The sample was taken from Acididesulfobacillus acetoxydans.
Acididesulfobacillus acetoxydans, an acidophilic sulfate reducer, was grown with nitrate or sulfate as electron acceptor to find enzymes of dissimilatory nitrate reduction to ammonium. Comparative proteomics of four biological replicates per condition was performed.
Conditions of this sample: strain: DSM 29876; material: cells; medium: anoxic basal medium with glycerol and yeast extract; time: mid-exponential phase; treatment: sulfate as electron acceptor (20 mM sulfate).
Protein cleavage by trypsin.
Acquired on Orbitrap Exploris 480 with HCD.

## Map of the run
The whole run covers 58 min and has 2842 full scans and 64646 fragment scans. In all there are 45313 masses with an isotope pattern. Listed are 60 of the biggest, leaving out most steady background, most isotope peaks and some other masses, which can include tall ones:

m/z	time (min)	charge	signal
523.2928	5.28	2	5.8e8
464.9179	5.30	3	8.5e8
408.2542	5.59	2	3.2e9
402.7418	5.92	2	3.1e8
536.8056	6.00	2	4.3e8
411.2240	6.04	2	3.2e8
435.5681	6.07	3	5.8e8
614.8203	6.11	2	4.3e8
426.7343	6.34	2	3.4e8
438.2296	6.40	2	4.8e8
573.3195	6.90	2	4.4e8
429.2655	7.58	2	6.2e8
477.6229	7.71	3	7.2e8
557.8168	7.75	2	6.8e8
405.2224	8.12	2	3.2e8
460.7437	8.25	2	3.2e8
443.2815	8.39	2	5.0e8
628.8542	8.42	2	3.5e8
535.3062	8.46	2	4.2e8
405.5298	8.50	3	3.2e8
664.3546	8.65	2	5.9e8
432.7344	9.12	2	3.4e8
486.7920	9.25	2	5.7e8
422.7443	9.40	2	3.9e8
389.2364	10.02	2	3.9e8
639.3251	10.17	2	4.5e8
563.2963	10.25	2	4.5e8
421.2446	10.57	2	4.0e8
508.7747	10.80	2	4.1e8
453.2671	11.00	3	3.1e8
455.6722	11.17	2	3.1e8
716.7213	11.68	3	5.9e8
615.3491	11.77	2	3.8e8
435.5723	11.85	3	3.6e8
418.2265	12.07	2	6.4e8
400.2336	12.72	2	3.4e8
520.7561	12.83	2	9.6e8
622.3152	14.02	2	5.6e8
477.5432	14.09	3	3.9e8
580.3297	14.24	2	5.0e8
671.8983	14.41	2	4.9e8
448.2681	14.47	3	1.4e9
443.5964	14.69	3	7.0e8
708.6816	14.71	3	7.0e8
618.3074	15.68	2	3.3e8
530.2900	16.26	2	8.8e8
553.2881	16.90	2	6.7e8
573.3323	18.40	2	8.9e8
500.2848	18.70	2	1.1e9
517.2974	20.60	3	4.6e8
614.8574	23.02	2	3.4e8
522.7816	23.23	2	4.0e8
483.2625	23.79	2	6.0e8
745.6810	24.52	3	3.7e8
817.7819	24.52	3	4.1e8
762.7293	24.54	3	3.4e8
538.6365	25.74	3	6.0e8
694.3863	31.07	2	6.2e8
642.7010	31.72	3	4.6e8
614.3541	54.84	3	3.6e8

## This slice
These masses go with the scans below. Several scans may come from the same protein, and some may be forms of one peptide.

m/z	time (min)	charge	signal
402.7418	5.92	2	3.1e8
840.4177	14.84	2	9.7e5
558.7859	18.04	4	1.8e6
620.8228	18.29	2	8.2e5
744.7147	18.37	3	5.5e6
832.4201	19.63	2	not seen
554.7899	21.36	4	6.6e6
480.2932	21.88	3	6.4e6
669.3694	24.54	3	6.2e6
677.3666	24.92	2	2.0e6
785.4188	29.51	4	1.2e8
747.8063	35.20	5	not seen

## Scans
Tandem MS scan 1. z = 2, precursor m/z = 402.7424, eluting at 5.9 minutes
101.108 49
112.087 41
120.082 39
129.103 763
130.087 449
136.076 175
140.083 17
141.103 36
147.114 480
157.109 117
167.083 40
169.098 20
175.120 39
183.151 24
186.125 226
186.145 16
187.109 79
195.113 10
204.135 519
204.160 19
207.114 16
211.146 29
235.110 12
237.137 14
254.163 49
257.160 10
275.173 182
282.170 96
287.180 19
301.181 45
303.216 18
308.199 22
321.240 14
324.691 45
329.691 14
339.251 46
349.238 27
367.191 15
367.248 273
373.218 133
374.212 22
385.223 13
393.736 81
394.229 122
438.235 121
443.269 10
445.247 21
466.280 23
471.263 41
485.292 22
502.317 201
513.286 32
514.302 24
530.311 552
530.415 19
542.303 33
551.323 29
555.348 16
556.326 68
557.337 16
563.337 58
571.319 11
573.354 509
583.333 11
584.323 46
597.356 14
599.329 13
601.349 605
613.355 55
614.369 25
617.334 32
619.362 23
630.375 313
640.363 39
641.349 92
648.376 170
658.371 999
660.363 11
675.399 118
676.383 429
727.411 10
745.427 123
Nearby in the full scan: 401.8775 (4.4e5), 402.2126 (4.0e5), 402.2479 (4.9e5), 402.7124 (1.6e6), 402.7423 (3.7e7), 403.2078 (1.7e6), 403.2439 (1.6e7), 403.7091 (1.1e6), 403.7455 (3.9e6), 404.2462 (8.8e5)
Annotation: y1 +K = 147.114, y2 +G = 204.135, y3 +A = 275.173, y4 +Y = 438.235, y5 +I = 551.323, y6 +P = 648.376, y6^2+ = 324.691, b2 +RP = 254.163, b3 +I = 367.248, b4 +Y = 530.311, b5 +A = 601.349, b5^2+ = 301.181, b6 +G = 658.371, b6^2+ = 329.691, y1-18 = 129.103, y1-17 = 130.087, y2-18 = 186.125, y2-17 = 187.109, y3-18 = 257.160, b2-17 = 237.137, b3-18 = 349.238, b4-17 = 513.286, b5-18 = 583.333, b5-17 = 584.323, b6-18 = 640.363, b6-17 = 641.349, a3 = 339.251, a4 = 502.317, a5 = 573.354, a6 = 630.375, prec-18^2+ = 393.736, prec-17^2+ = 394.229, internal-PI-28 = 183.151, internal-YA-28 = 207.114, internal-PI = 211.146, internal-YA = 235.110, internal-PIY = 374.212, internal-PIYA = 445.247, immonium K = 101.108, immonium R-17 = 112.087, immonium Y = 136.076
Candidate sequences:
#1 RPIYAGK | 99%
Source protein: Electron transfer flavoprotein subunit alpha (DEACI_0460, A0A8S0WVS4)

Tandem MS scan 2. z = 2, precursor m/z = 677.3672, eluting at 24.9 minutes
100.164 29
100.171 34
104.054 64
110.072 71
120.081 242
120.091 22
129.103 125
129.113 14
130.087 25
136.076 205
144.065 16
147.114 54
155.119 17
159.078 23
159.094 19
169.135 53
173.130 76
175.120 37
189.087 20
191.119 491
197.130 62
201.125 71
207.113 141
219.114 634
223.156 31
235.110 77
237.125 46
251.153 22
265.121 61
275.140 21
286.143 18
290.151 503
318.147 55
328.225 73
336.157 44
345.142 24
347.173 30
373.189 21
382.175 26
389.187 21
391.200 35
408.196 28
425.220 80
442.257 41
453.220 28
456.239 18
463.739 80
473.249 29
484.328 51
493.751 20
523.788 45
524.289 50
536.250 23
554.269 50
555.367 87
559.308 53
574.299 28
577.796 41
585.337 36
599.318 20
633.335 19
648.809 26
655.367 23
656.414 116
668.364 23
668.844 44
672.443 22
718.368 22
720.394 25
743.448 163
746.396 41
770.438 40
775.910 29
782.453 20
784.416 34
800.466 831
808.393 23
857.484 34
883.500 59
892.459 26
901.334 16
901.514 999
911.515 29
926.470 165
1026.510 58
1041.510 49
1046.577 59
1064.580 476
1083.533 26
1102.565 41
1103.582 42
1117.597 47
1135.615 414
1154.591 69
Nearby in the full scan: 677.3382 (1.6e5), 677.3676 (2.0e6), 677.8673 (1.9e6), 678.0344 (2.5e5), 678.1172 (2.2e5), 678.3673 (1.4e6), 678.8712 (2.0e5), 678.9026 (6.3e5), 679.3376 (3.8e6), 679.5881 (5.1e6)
Annotation: y3 +PVL = 328.225, y4 +R = 484.328, y5 +A = 555.367, y6 +T = 656.414, y7 +S = 743.448, y8 +G = 800.466, y9 +T = 901.514, y10 +Y = 1064.580, y11 +A = 1135.615, b2 +AF = 219.114, b3 +A = 290.151, b4 +Y = 453.220, b5 +T = 554.269, b10 = 1026.510, y8-18 = 782.453, y9-18 = 883.500, y9-18^2+ = 442.257, y10-18 = 1046.577, y10-18^2+ = 523.788, y10-17^2+ = 524.289, y11-18 = 1117.597, y11-18^2+ = 559.308, y12-17^2+ = 633.335, b5-18 = 536.250, a2 = 191.119, a4 = 425.220, prec-18^2+ = 668.364, prec-17^2+ = 668.844, internal-TG = 159.078, internal-PV-28 = 169.135, internal-ST = 189.087, internal-PV = 197.130, internal-AY-28 = 207.113, internal-AY = 235.110, internal-YT-28 = 237.125, internal-YT = 265.121, internal-AYT-18 = 318.147, internal-AYT = 336.157, internal-FAY = 382.175, immonium F = 120.081, immonium R = 129.113, immonium Y = 136.076
Candidate sequences:
#1 AFAYTGSTARPVL | 99%
Source protein: Electron transfer flavoprotein subunit alpha (DEACI_0460, A0A8S0WVS4)

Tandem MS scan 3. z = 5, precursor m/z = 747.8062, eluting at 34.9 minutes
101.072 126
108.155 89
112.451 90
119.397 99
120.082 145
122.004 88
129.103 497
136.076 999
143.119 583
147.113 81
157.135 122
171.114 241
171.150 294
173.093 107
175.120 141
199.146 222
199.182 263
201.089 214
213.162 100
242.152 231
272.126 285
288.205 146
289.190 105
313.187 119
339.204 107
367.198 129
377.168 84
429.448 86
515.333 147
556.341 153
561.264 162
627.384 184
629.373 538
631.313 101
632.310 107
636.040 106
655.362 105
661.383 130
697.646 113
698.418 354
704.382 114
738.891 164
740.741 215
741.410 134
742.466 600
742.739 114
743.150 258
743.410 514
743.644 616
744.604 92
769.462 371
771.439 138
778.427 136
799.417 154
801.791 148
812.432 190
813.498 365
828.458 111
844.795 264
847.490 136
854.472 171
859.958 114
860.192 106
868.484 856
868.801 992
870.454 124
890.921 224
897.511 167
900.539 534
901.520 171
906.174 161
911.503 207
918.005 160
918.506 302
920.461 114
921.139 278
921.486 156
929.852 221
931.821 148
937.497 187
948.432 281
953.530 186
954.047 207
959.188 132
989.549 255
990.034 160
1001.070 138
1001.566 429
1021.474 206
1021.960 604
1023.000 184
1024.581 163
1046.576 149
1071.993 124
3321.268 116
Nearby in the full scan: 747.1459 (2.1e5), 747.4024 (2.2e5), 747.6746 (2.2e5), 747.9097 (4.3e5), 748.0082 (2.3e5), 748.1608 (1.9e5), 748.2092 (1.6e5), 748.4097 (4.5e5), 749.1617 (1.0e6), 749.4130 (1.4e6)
Annotation: y1 +R = 175.120, y2 +I = 288.205, y4 +QV = 515.333, y5 +N = 629.373, y6 +L = 742.466, y7 +A = 813.498, y8 +S = 900.539, y9 +T = 1001.566, b2 +AV = 171.114, b3 +A = 242.152, b4 +A = 313.187, b9 = 812.432, b10 +V = 911.503, b11 +I = 1024.581, b19^2+ = 989.549, b20^2+ +N = 1046.576, y16-18^2+ = 870.454, b17-18^2+ = 859.958, a2 = 143.119, immonium Q = 101.072, immonium Y = 136.076
Candidate sequences:
#1 AVAAQGADKVILVENEQLKNYSTGAYTSALNQVIR | 90%
Source protein: Electron transfer flavoprotein subunit alpha (DEACI_0460, A0A8S0WVS4)

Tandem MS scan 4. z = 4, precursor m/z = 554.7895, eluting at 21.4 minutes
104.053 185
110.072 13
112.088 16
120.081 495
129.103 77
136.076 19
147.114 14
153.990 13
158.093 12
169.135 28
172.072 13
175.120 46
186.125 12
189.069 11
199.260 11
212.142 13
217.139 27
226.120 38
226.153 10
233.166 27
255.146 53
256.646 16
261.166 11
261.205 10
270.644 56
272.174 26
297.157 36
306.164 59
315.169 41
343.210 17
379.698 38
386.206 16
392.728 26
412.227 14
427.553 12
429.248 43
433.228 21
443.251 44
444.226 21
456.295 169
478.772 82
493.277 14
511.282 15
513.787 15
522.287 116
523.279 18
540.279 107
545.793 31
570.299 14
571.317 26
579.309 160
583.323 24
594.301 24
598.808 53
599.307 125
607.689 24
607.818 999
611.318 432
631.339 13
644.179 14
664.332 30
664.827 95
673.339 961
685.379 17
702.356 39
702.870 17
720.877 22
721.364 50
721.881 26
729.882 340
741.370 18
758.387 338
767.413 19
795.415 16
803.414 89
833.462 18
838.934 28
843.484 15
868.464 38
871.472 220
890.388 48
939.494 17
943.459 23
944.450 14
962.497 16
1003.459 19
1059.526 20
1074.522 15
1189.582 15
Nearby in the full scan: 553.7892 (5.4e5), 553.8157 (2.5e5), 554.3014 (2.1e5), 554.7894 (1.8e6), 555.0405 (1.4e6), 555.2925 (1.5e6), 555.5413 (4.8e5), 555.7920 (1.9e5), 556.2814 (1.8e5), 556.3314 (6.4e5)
Annotation: y1 +R = 175.120, y2 +P = 272.174, y3 +A = 343.210, y4 +L = 456.295, y5 +D = 571.317, y7^2+ +GR = 392.728, y8^2+ +T = 443.251, y9^2+ +A = 478.772, y10^2+ +S = 522.287, y11^2+ +N = 579.309, y12^2+ +G = 607.818, y13^2+ +M = 673.339, y14^2+ +L = 729.882, y15^2+ +F = 803.414, y16^2+ +A = 838.934, b2 +KG = 186.125, b3 +E = 315.169, b5 +PQ = 540.279, b5^2+ = 270.644, b6 +A = 611.318, b6^2+ = 306.164, b7 +F = 758.387, b7^2+ = 379.698, b8 +L = 871.472, b10 +MG = 1059.526, y1-17 = 158.093, y2-17 = 255.146, y7-17 = 767.413, y8-17 = 868.464, y11-18^2+ = 570.299, y12-18^2+ = 598.808, y12-17^2+ = 599.307, y13-18^2+ = 664.332, y13-17^2+ = 664.827, y14-18^2+ = 720.877, y14-17^2+ = 721.364, b3-18 = 297.157, a6 = 583.323, internal-GN = 172.072, internal-MG = 189.069, internal-PQ = 226.120, internal-PQAF = 444.226, immonium M = 104.053, immonium R-17 = 112.088, immonium F = 120.081
Candidate sequences:
#1 KGEPQAFLMGNSATGRDLAPR | 99%
Source protein: Electron transfer flavoprotein subunit alpha (DEACI_0460, A0A8S0WVS4)

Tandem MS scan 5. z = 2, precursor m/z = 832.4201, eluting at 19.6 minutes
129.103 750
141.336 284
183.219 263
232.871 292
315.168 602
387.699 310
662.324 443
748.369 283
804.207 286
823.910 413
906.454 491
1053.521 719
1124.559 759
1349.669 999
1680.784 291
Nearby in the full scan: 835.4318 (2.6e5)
Annotation: y7 = 662.324, y9 +LM = 906.454, y10 +F = 1053.521, y11 +A = 1124.559, y13 +PQ = 1349.669, b3 +KGE = 315.168, prec-17^2+ = 823.910
Candidate sequences:
#1 KGEPQAFLMGNSATGR | 90%
Source protein: Electron transfer flavoprotein subunit alpha (DEACI_0460, A0A8S0WVS4)

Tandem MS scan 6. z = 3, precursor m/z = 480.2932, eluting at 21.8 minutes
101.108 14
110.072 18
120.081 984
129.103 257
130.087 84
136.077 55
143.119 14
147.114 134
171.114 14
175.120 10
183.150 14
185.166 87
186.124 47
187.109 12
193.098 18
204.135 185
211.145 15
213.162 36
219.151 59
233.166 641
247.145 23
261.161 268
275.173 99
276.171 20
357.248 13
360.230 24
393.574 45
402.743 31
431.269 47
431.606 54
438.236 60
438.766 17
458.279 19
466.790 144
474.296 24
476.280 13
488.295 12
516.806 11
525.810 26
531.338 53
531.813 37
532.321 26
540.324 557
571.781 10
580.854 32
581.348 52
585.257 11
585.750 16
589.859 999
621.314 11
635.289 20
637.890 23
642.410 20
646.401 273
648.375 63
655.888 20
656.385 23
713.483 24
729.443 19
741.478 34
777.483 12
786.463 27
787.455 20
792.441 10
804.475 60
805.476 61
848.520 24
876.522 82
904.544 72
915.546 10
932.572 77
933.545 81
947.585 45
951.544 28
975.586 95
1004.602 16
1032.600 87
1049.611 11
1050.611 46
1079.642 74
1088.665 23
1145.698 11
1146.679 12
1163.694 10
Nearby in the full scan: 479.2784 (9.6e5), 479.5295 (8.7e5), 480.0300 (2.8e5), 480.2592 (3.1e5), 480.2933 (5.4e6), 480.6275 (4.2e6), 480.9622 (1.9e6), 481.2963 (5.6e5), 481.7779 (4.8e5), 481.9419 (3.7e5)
Relative to scan 1, the neutral mass is about 634.39 Da heavier. Shared peaks include that scan's y1, y2, y3, y4 and y6.
Annotation: y1 +K = 147.114, y2 +G = 204.135, y3 +A = 275.173, y4 +Y = 438.236, y6 +PI = 648.375, y7 +R = 804.475, y7^2+ = 402.743, y8 +K = 932.572, y8^2+ = 466.790, y9 +F = 1079.642, y9^2+ = 540.324, y10^2+ +V = 589.859, y10^3+ = 393.574, y11^2+ +L = 646.401, y11^3+ = 431.269, b2 +FL = 261.161, b3 +V = 360.230, y1-18 = 129.103, y1-17 = 130.087, y2-18 = 186.124, y2-17 = 187.109, y7-17 = 787.455, y8-17 = 915.546, y8-17^2+ = 458.279, y9-17^2+ = 531.813, y10-17^2+ = 581.348, y11-17^2+ = 637.890, b9-18 = 1146.679, a2 = 233.166, internal-PI-28 = 183.150, internal-LV-28 = 185.166, internal-PI = 211.145, internal-LV = 213.162, internal-VF-28 = 219.151, internal-VF = 247.145, internal-FK = 276.171, immonium K = 101.108, immonium F = 120.081, immonium Y = 136.077, y11^3+ iso1 = 431.606, y7 iso1 = 805.476
Candidate sequences:
#1 FLVFKRPIYAGK | 99%
Source protein: Electron transfer flavoprotein subunit alpha (DEACI_0460, A0A8S0WVS4)

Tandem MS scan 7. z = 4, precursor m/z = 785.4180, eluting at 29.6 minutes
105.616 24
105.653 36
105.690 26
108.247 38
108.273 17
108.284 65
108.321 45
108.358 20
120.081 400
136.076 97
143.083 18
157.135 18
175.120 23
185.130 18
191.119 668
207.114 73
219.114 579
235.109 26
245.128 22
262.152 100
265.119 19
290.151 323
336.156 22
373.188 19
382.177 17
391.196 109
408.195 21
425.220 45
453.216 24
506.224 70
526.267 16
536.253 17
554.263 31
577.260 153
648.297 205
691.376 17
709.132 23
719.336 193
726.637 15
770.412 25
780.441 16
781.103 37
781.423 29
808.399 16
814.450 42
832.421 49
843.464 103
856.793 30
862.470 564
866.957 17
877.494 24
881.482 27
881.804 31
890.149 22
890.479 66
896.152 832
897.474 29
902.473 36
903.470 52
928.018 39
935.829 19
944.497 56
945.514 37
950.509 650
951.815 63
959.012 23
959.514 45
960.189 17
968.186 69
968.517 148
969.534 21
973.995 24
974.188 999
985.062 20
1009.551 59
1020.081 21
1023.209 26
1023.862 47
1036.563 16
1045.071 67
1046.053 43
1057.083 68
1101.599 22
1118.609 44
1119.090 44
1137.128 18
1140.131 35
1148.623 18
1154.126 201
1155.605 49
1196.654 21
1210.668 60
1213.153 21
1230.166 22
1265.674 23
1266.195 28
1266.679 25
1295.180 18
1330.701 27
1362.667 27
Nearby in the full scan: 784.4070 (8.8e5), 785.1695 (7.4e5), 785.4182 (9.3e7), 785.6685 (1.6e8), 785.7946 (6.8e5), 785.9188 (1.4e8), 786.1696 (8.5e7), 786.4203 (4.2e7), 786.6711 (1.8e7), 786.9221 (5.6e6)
Against scan 2, the neutral mass is about 1784.92 Da heavier. Shared peaks include that scan's b2, b3, b4 and b5.
Annotation: y1 +R = 175.120, y2 +S = 262.152, y3 +E = 391.196, y4 +D = 506.224, y5 +A = 577.260, y6 +A = 648.297, y7 +A = 719.336, y8 +I = 832.421, y13 = 1362.667, y16^2+ +TIR = 866.957, y17^2+ +A = 902.473, y18^2+ +L = 959.012, y20^2+ +PV = 1057.083, y23^3+ +TAR = 814.450, y24^3+ +S = 843.464, y25^3+ +G = 862.470, y26^3+ +T = 896.152, y27^3+ +Y = 950.509, y28^3+ +A = 974.188, y29^3+ +F = 1023.209, b2 +AF = 219.114, b3 +A = 290.151, b4 +Y = 453.216, b5 +T = 554.263, b20^2+ = 1045.071, b21^2+ +F = 1118.609, b22^2+ +A = 1154.126, b23^2+ +I = 1210.668, y2-17 = 245.128, y3-18 = 373.188, y8-17^2+ = 408.195, b5-18 = 536.253, b20-17^2+ = 1036.563, a2 = 191.119, a4 = 425.220, a5 = 526.267, internal-AA = 143.083, internal-LA-28 = 157.135, internal-LA = 185.130, internal-AY-28 = 207.114, internal-AY = 235.109, internal-YT = 265.119, internal-AYT = 336.156, internal-FAY = 382.177, immonium F = 120.081, immonium Y = 136.076, y18^2+ iso1 = 959.514
Candidate sequences:
#1 AFAYTGSTARPVLATIRPNTFAIAAADESR | 99%
Source protein: Electron transfer flavoprotein subunit alpha (DEACI_0460, A0A8S0WVS4)

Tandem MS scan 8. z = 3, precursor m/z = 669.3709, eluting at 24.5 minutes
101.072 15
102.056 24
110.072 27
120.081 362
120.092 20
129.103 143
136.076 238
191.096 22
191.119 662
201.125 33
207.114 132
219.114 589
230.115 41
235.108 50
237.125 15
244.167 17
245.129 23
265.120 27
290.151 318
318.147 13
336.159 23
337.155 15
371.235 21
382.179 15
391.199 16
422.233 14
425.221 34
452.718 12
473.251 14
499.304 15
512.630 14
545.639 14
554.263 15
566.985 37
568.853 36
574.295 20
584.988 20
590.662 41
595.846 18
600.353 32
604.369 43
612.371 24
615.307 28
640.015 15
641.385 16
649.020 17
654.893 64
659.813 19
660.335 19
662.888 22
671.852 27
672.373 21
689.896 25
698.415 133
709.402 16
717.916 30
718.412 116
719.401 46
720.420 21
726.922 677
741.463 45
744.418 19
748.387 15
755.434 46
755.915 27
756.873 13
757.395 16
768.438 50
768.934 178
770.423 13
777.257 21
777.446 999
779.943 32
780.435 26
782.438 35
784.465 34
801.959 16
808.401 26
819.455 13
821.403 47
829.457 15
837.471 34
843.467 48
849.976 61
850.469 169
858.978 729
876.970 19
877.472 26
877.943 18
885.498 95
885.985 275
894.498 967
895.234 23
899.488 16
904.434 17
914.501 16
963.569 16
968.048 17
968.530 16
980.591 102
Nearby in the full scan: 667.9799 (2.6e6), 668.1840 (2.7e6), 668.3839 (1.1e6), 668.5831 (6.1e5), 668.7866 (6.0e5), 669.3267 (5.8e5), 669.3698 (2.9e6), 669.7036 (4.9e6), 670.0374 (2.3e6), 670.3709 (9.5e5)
Against scan 2, the neutral mass is about 652.37 Da heavier. Recurring here: scan 2's b2, b3 and b5. Moved by the same mass: scan 2's y3 to 980.591 (y9 here).
Annotation: y2 +PN = 230.115, y4 +IR = 499.304, y5 +T = 600.353, y7 +LA = 784.465, y9 +PV = 980.591, y10^2+ +R = 568.853, y11^2+ +A = 604.369, y12^2+ +T = 654.893, y13^2+ +S = 698.415, y14^2+ +G = 726.922, y15^2+ +T = 777.446, y16^2+ +Y = 858.978, y17^2+ +A = 894.498, b2 +AF = 219.114, b3 +A = 290.151, b5 +YT = 554.263, y9-17 = 963.569, y13-17^2+ = 689.896, y14-18^2+ = 717.916, y14-17^2+ = 718.412, y15-18^2+ = 768.438, y15-17^2+ = 768.934, y16-18^2+ = 849.976, y16-17^2+ = 850.469, y17-18^2+ = 885.498, y17-17^2+ = 885.985, a2 = 191.119, internal-AY-28 = 207.114, internal-AY = 235.108, internal-YT-28 = 237.125, internal-YT = 265.120, internal-AYT-18 = 318.147, internal-AYT = 336.159, internal-FAY = 382.179, immonium F = 120.081, immonium Y = 136.076
Candidate sequences:
#1 AFAYTGSTARPVLATIRPN | 99%
Source protein: Electron transfer flavoprotein subunit alpha (DEACI_0460, A0A8S0WVS4)

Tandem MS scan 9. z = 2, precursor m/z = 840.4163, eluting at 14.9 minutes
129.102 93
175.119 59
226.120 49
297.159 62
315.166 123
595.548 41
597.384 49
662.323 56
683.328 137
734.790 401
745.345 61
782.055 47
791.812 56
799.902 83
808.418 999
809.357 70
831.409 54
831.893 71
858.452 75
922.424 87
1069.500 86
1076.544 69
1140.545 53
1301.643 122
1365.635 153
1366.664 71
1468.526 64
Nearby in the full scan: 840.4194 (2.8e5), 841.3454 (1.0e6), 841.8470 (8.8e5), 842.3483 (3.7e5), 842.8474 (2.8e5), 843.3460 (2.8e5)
Compared with scan 5, this peptide measures about 15.99 Da heavier. Shared peaks include scan 5's b3 and y7. Moved by the same mass: that scan's y10 to 1069.500, y11 to 1140.545, y13 to 1365.635.
Annotation: y1 +R = 175.119, y7 = 662.323, y8 +M(+15.99) = 809.357, y9 +L = 922.424, y10 +F = 1069.500, y11 +A = 1140.545, y13 +PQ = 1365.635, y13^2+ = 683.328, b3 +KGE = 315.166, y11-64 = 1076.544, b3-18 = 297.159, prec-18^2+ = 831.409, prec-17^2+ = 831.893
Candidate sequences:
#1 KGEPQAFLM(+15.99)GNSATGR | 90%
Source protein: Electron transfer flavoprotein subunit alpha (DEACI_0460, A0A8S0WVS4)

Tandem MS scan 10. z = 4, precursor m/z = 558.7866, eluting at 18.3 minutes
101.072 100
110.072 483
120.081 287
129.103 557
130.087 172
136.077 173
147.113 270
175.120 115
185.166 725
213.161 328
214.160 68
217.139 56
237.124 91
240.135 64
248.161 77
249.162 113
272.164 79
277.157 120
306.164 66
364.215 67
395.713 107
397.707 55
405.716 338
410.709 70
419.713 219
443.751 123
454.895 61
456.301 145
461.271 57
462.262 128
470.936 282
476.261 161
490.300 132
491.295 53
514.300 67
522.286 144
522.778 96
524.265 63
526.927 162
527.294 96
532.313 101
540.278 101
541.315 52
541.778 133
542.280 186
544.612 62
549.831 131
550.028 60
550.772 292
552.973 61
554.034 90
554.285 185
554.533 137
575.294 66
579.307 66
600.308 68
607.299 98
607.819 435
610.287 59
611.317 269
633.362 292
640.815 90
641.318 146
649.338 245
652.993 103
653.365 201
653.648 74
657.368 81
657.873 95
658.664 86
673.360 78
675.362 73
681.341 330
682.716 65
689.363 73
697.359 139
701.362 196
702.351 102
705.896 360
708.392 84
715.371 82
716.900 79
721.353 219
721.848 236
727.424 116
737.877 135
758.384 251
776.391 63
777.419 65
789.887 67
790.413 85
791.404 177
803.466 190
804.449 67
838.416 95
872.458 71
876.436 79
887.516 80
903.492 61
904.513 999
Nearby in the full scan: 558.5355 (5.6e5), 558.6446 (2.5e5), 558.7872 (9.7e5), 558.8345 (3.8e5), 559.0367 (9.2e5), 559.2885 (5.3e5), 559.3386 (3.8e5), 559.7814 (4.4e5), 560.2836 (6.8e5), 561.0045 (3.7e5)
Against scan 4, this peptide measures about 15.99 Da heavier. The peaks in common include that scan's b6, b6^2+, b7, y1, y4, y10^2+, y11^2+ and y12^2+. Moved by the same mass, divided by the ion's charge: that scan's y13^2+ to 681.341, y14^2+ to 737.877.
Annotation: y1 +R = 175.120, y4 +LAP = 456.301, y6 +RD = 727.424, y6^2+ = 364.215, y10^2+ = 522.286, y11^2+ +N = 579.307, y12^2+ +G = 607.819, y13^2+ +M(+15.99) = 681.341, y14^2+ +L = 737.877, b5 = 540.278, b6 +A = 611.317, b6^2+ = 306.164, b7 +F = 758.384, y5-18^2+ = 277.157, y13-64^2+ = 649.338, y16-17^2+ = 838.416, prec-18^4+ = 554.285, prec-17^4+ = 554.533, immonium Q = 101.072, immonium F = 120.081
Candidate sequences:
#1 KGEPQAFLM(+15.99)GNSATGRDLAPR | 98%
Source protein: Electron transfer flavoprotein subunit alpha (DEACI_0460, A0A8S0WVS4)
Probably mixed in: LVTGLTASGVAK, 2+, precursor 558.84. Ions: y1 = 147.113, b2 = 213.161, y5 = 461.271, y6 = 532.313, y7 = 633.362, y9 = 803.466, y10 = 904.513

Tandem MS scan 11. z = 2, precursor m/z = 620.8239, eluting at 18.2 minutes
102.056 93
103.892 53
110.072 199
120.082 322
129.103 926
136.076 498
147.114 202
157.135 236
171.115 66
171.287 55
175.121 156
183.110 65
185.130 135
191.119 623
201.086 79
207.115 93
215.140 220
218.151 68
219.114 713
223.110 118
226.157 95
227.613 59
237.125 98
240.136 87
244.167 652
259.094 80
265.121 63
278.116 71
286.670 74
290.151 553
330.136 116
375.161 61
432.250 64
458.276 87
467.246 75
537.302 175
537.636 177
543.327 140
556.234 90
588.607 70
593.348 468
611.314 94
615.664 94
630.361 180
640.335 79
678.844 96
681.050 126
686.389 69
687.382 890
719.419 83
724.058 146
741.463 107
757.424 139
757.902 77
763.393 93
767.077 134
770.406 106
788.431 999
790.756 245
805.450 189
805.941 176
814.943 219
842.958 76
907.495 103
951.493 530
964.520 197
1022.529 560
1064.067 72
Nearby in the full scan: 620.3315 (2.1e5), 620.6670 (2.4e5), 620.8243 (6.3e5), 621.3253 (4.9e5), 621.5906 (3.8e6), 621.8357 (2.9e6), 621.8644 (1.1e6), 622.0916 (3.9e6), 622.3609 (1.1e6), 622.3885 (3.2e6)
Against scan 2, the neutral mass is about 113.09 Da lighter. The peaks in common include scan 2's b2 and b3. Moved by the same mass: scan 2's y3 to 215.140 (y2 here), y6 to 543.327 (y5 here), y7 to 630.361 (y6 here), y8 to 687.382 (y7 here), y9 to 788.431 (y8 here).
Annotation: y2 +PV = 215.140, y5 +TAR = 543.327, y6 +S = 630.361, y7 +G = 687.382, y8 +T = 788.431, y9 +Y = 951.493, y10 +A = 1022.529, b2 +AF = 219.114, b3 +A = 290.151, y9-18^2+ = 467.246, a2 = 191.119, internal-YT-28 = 237.125, internal-YT = 265.121, immonium F = 120.082, immonium Y = 136.076
Candidate sequences:
#1 AFAYTGSTARPV | 99%
Source protein: Electron transfer flavoprotein subunit alpha (DEACI_0460, A0A8S0WVS4)

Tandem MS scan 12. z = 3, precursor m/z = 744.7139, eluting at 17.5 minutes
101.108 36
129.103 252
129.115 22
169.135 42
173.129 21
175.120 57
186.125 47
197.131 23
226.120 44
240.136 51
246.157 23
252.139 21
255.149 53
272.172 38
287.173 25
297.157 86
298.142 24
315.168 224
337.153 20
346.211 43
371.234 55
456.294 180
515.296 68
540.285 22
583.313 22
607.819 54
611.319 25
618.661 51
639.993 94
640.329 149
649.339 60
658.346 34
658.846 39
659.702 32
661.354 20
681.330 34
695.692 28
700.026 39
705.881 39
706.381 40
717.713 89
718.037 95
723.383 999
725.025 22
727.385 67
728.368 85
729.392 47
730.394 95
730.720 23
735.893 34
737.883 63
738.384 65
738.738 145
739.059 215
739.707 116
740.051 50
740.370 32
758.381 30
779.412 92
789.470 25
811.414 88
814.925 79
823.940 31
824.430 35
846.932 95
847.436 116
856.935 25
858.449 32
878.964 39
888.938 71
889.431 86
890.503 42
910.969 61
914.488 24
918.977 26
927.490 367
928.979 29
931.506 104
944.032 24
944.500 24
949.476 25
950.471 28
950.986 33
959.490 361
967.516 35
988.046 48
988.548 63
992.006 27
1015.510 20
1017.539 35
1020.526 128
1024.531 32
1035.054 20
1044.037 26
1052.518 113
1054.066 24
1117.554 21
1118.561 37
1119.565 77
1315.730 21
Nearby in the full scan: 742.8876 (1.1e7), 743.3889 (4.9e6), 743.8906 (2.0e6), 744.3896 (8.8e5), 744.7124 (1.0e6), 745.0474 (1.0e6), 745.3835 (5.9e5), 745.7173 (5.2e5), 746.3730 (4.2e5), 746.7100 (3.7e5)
The same neutral mass as scan 10, in a different charge state. Shared peaks include scan 10's b5, b6, b7, y1, y4, y12^2+, y13^2+ and y14^2+.
Annotation: y1 +R = 175.120, y2 +P = 272.172, y4 +LA = 456.294, y12^2+ = 607.819, y13^2+ +M(+15.99) = 681.330, y14^2+ +L = 737.883, y15^2+ +F = 811.414, y16^2+ +A = 846.932, y17^2+ +Q = 910.969, y18^2+ +P = 959.490, y18^3+ = 639.993, y20^2+ +GE = 1052.518, b2 +KG = 186.125, b3 +E = 315.168, b5 +PQ = 540.285, b6 +A = 611.319, b7 +F = 758.381, b17^2+ = 888.938, y2-17 = 255.149, y13-64^2+ = 649.339, y14-64^2+ = 705.881, y15-64^2+ = 779.412, y17-64^2+ = 878.964, y18-64^2+ = 927.490, y18-18^2+ = 950.471, y18-17^2+ = 950.986, y19-17^2+ = 1015.510, b3-18 = 297.157, b3-17 = 298.142, b7-18 = 740.370, b20-18^2+ = 1020.526, a1 = 101.108, a3 = 287.173, a7 = 730.394, prec-64^3+ = 723.383, immonium R = 129.115, y18^3+ iso1 = 640.329, y14-64^2+ iso1 = 706.381, y14^2+ iso1 = 738.384, y16^2+ iso1 = 847.436
Candidate sequences:
#1 KGEPQAFLM(+15.99)GNSATGRDLAPR | 99%
Source protein: Electron transfer flavoprotein subunit alpha (DEACI_0460, A0A8S0WVS4)

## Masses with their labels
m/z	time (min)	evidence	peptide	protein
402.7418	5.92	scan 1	RPIYAGK	Electron transfer flavoprotein subunit alpha (A0A8S0WVS4)
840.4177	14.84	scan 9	KGEPQAFLM(+15.99)GNSATGR	Electron transfer flavoprotein subunit alpha (A0A8S0WVS4)
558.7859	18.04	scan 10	KGEPQAFLM(+15.99)GNSATGRDLAPR	Electron transfer flavoprotein subunit alpha (A0A8S0WVS4)
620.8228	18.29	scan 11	AFAYTGSTARPV	Electron transfer flavoprotein subunit alpha (A0A8S0WVS4)
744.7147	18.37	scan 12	KGEPQAFLM(+15.99)GNSATGRDLAPR	Electron transfer flavoprotein subunit alpha (A0A8S0WVS4)
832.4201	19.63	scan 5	KGEPQAFLMGNSATGR	Electron transfer flavoprotein subunit alpha (A0A8S0WVS4)
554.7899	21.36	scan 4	KGEPQAFLMGNSATGRDLAPR	Electron transfer flavoprotein subunit alpha (A0A8S0WVS4)
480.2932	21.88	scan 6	FLVFKRPIYAGK	Electron transfer flavoprotein subunit alpha (A0A8S0WVS4)
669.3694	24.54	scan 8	AFAYTGSTARPVLATIRPN	Electron transfer flavoprotein subunit alpha (A0A8S0WVS4)
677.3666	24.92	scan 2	AFAYTGSTARPVL	Electron transfer flavoprotein subunit alpha (A0A8S0WVS4)
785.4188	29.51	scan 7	AFAYTGSTARPVLATIRPNTFAIAAADESR	Electron transfer flavoprotein subunit alpha (A0A8S0WVS4)
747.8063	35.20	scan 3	AVAAQGADKVILVENEQLKNYSTGAYTSALNQVIR	Electron transfer flavoprotein subunit alpha (A0A8S0WVS4)

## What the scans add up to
- Scans 1, 2, 3, 4, 5, 6, 7, 8, 9, 10, 11 and 12: 9 peptides of Electron transfer flavoprotein subunit alpha (DEACI_0460, A0A8S0WVS4). These scans cover residues 53-108 and 131-172 of its 329 residues.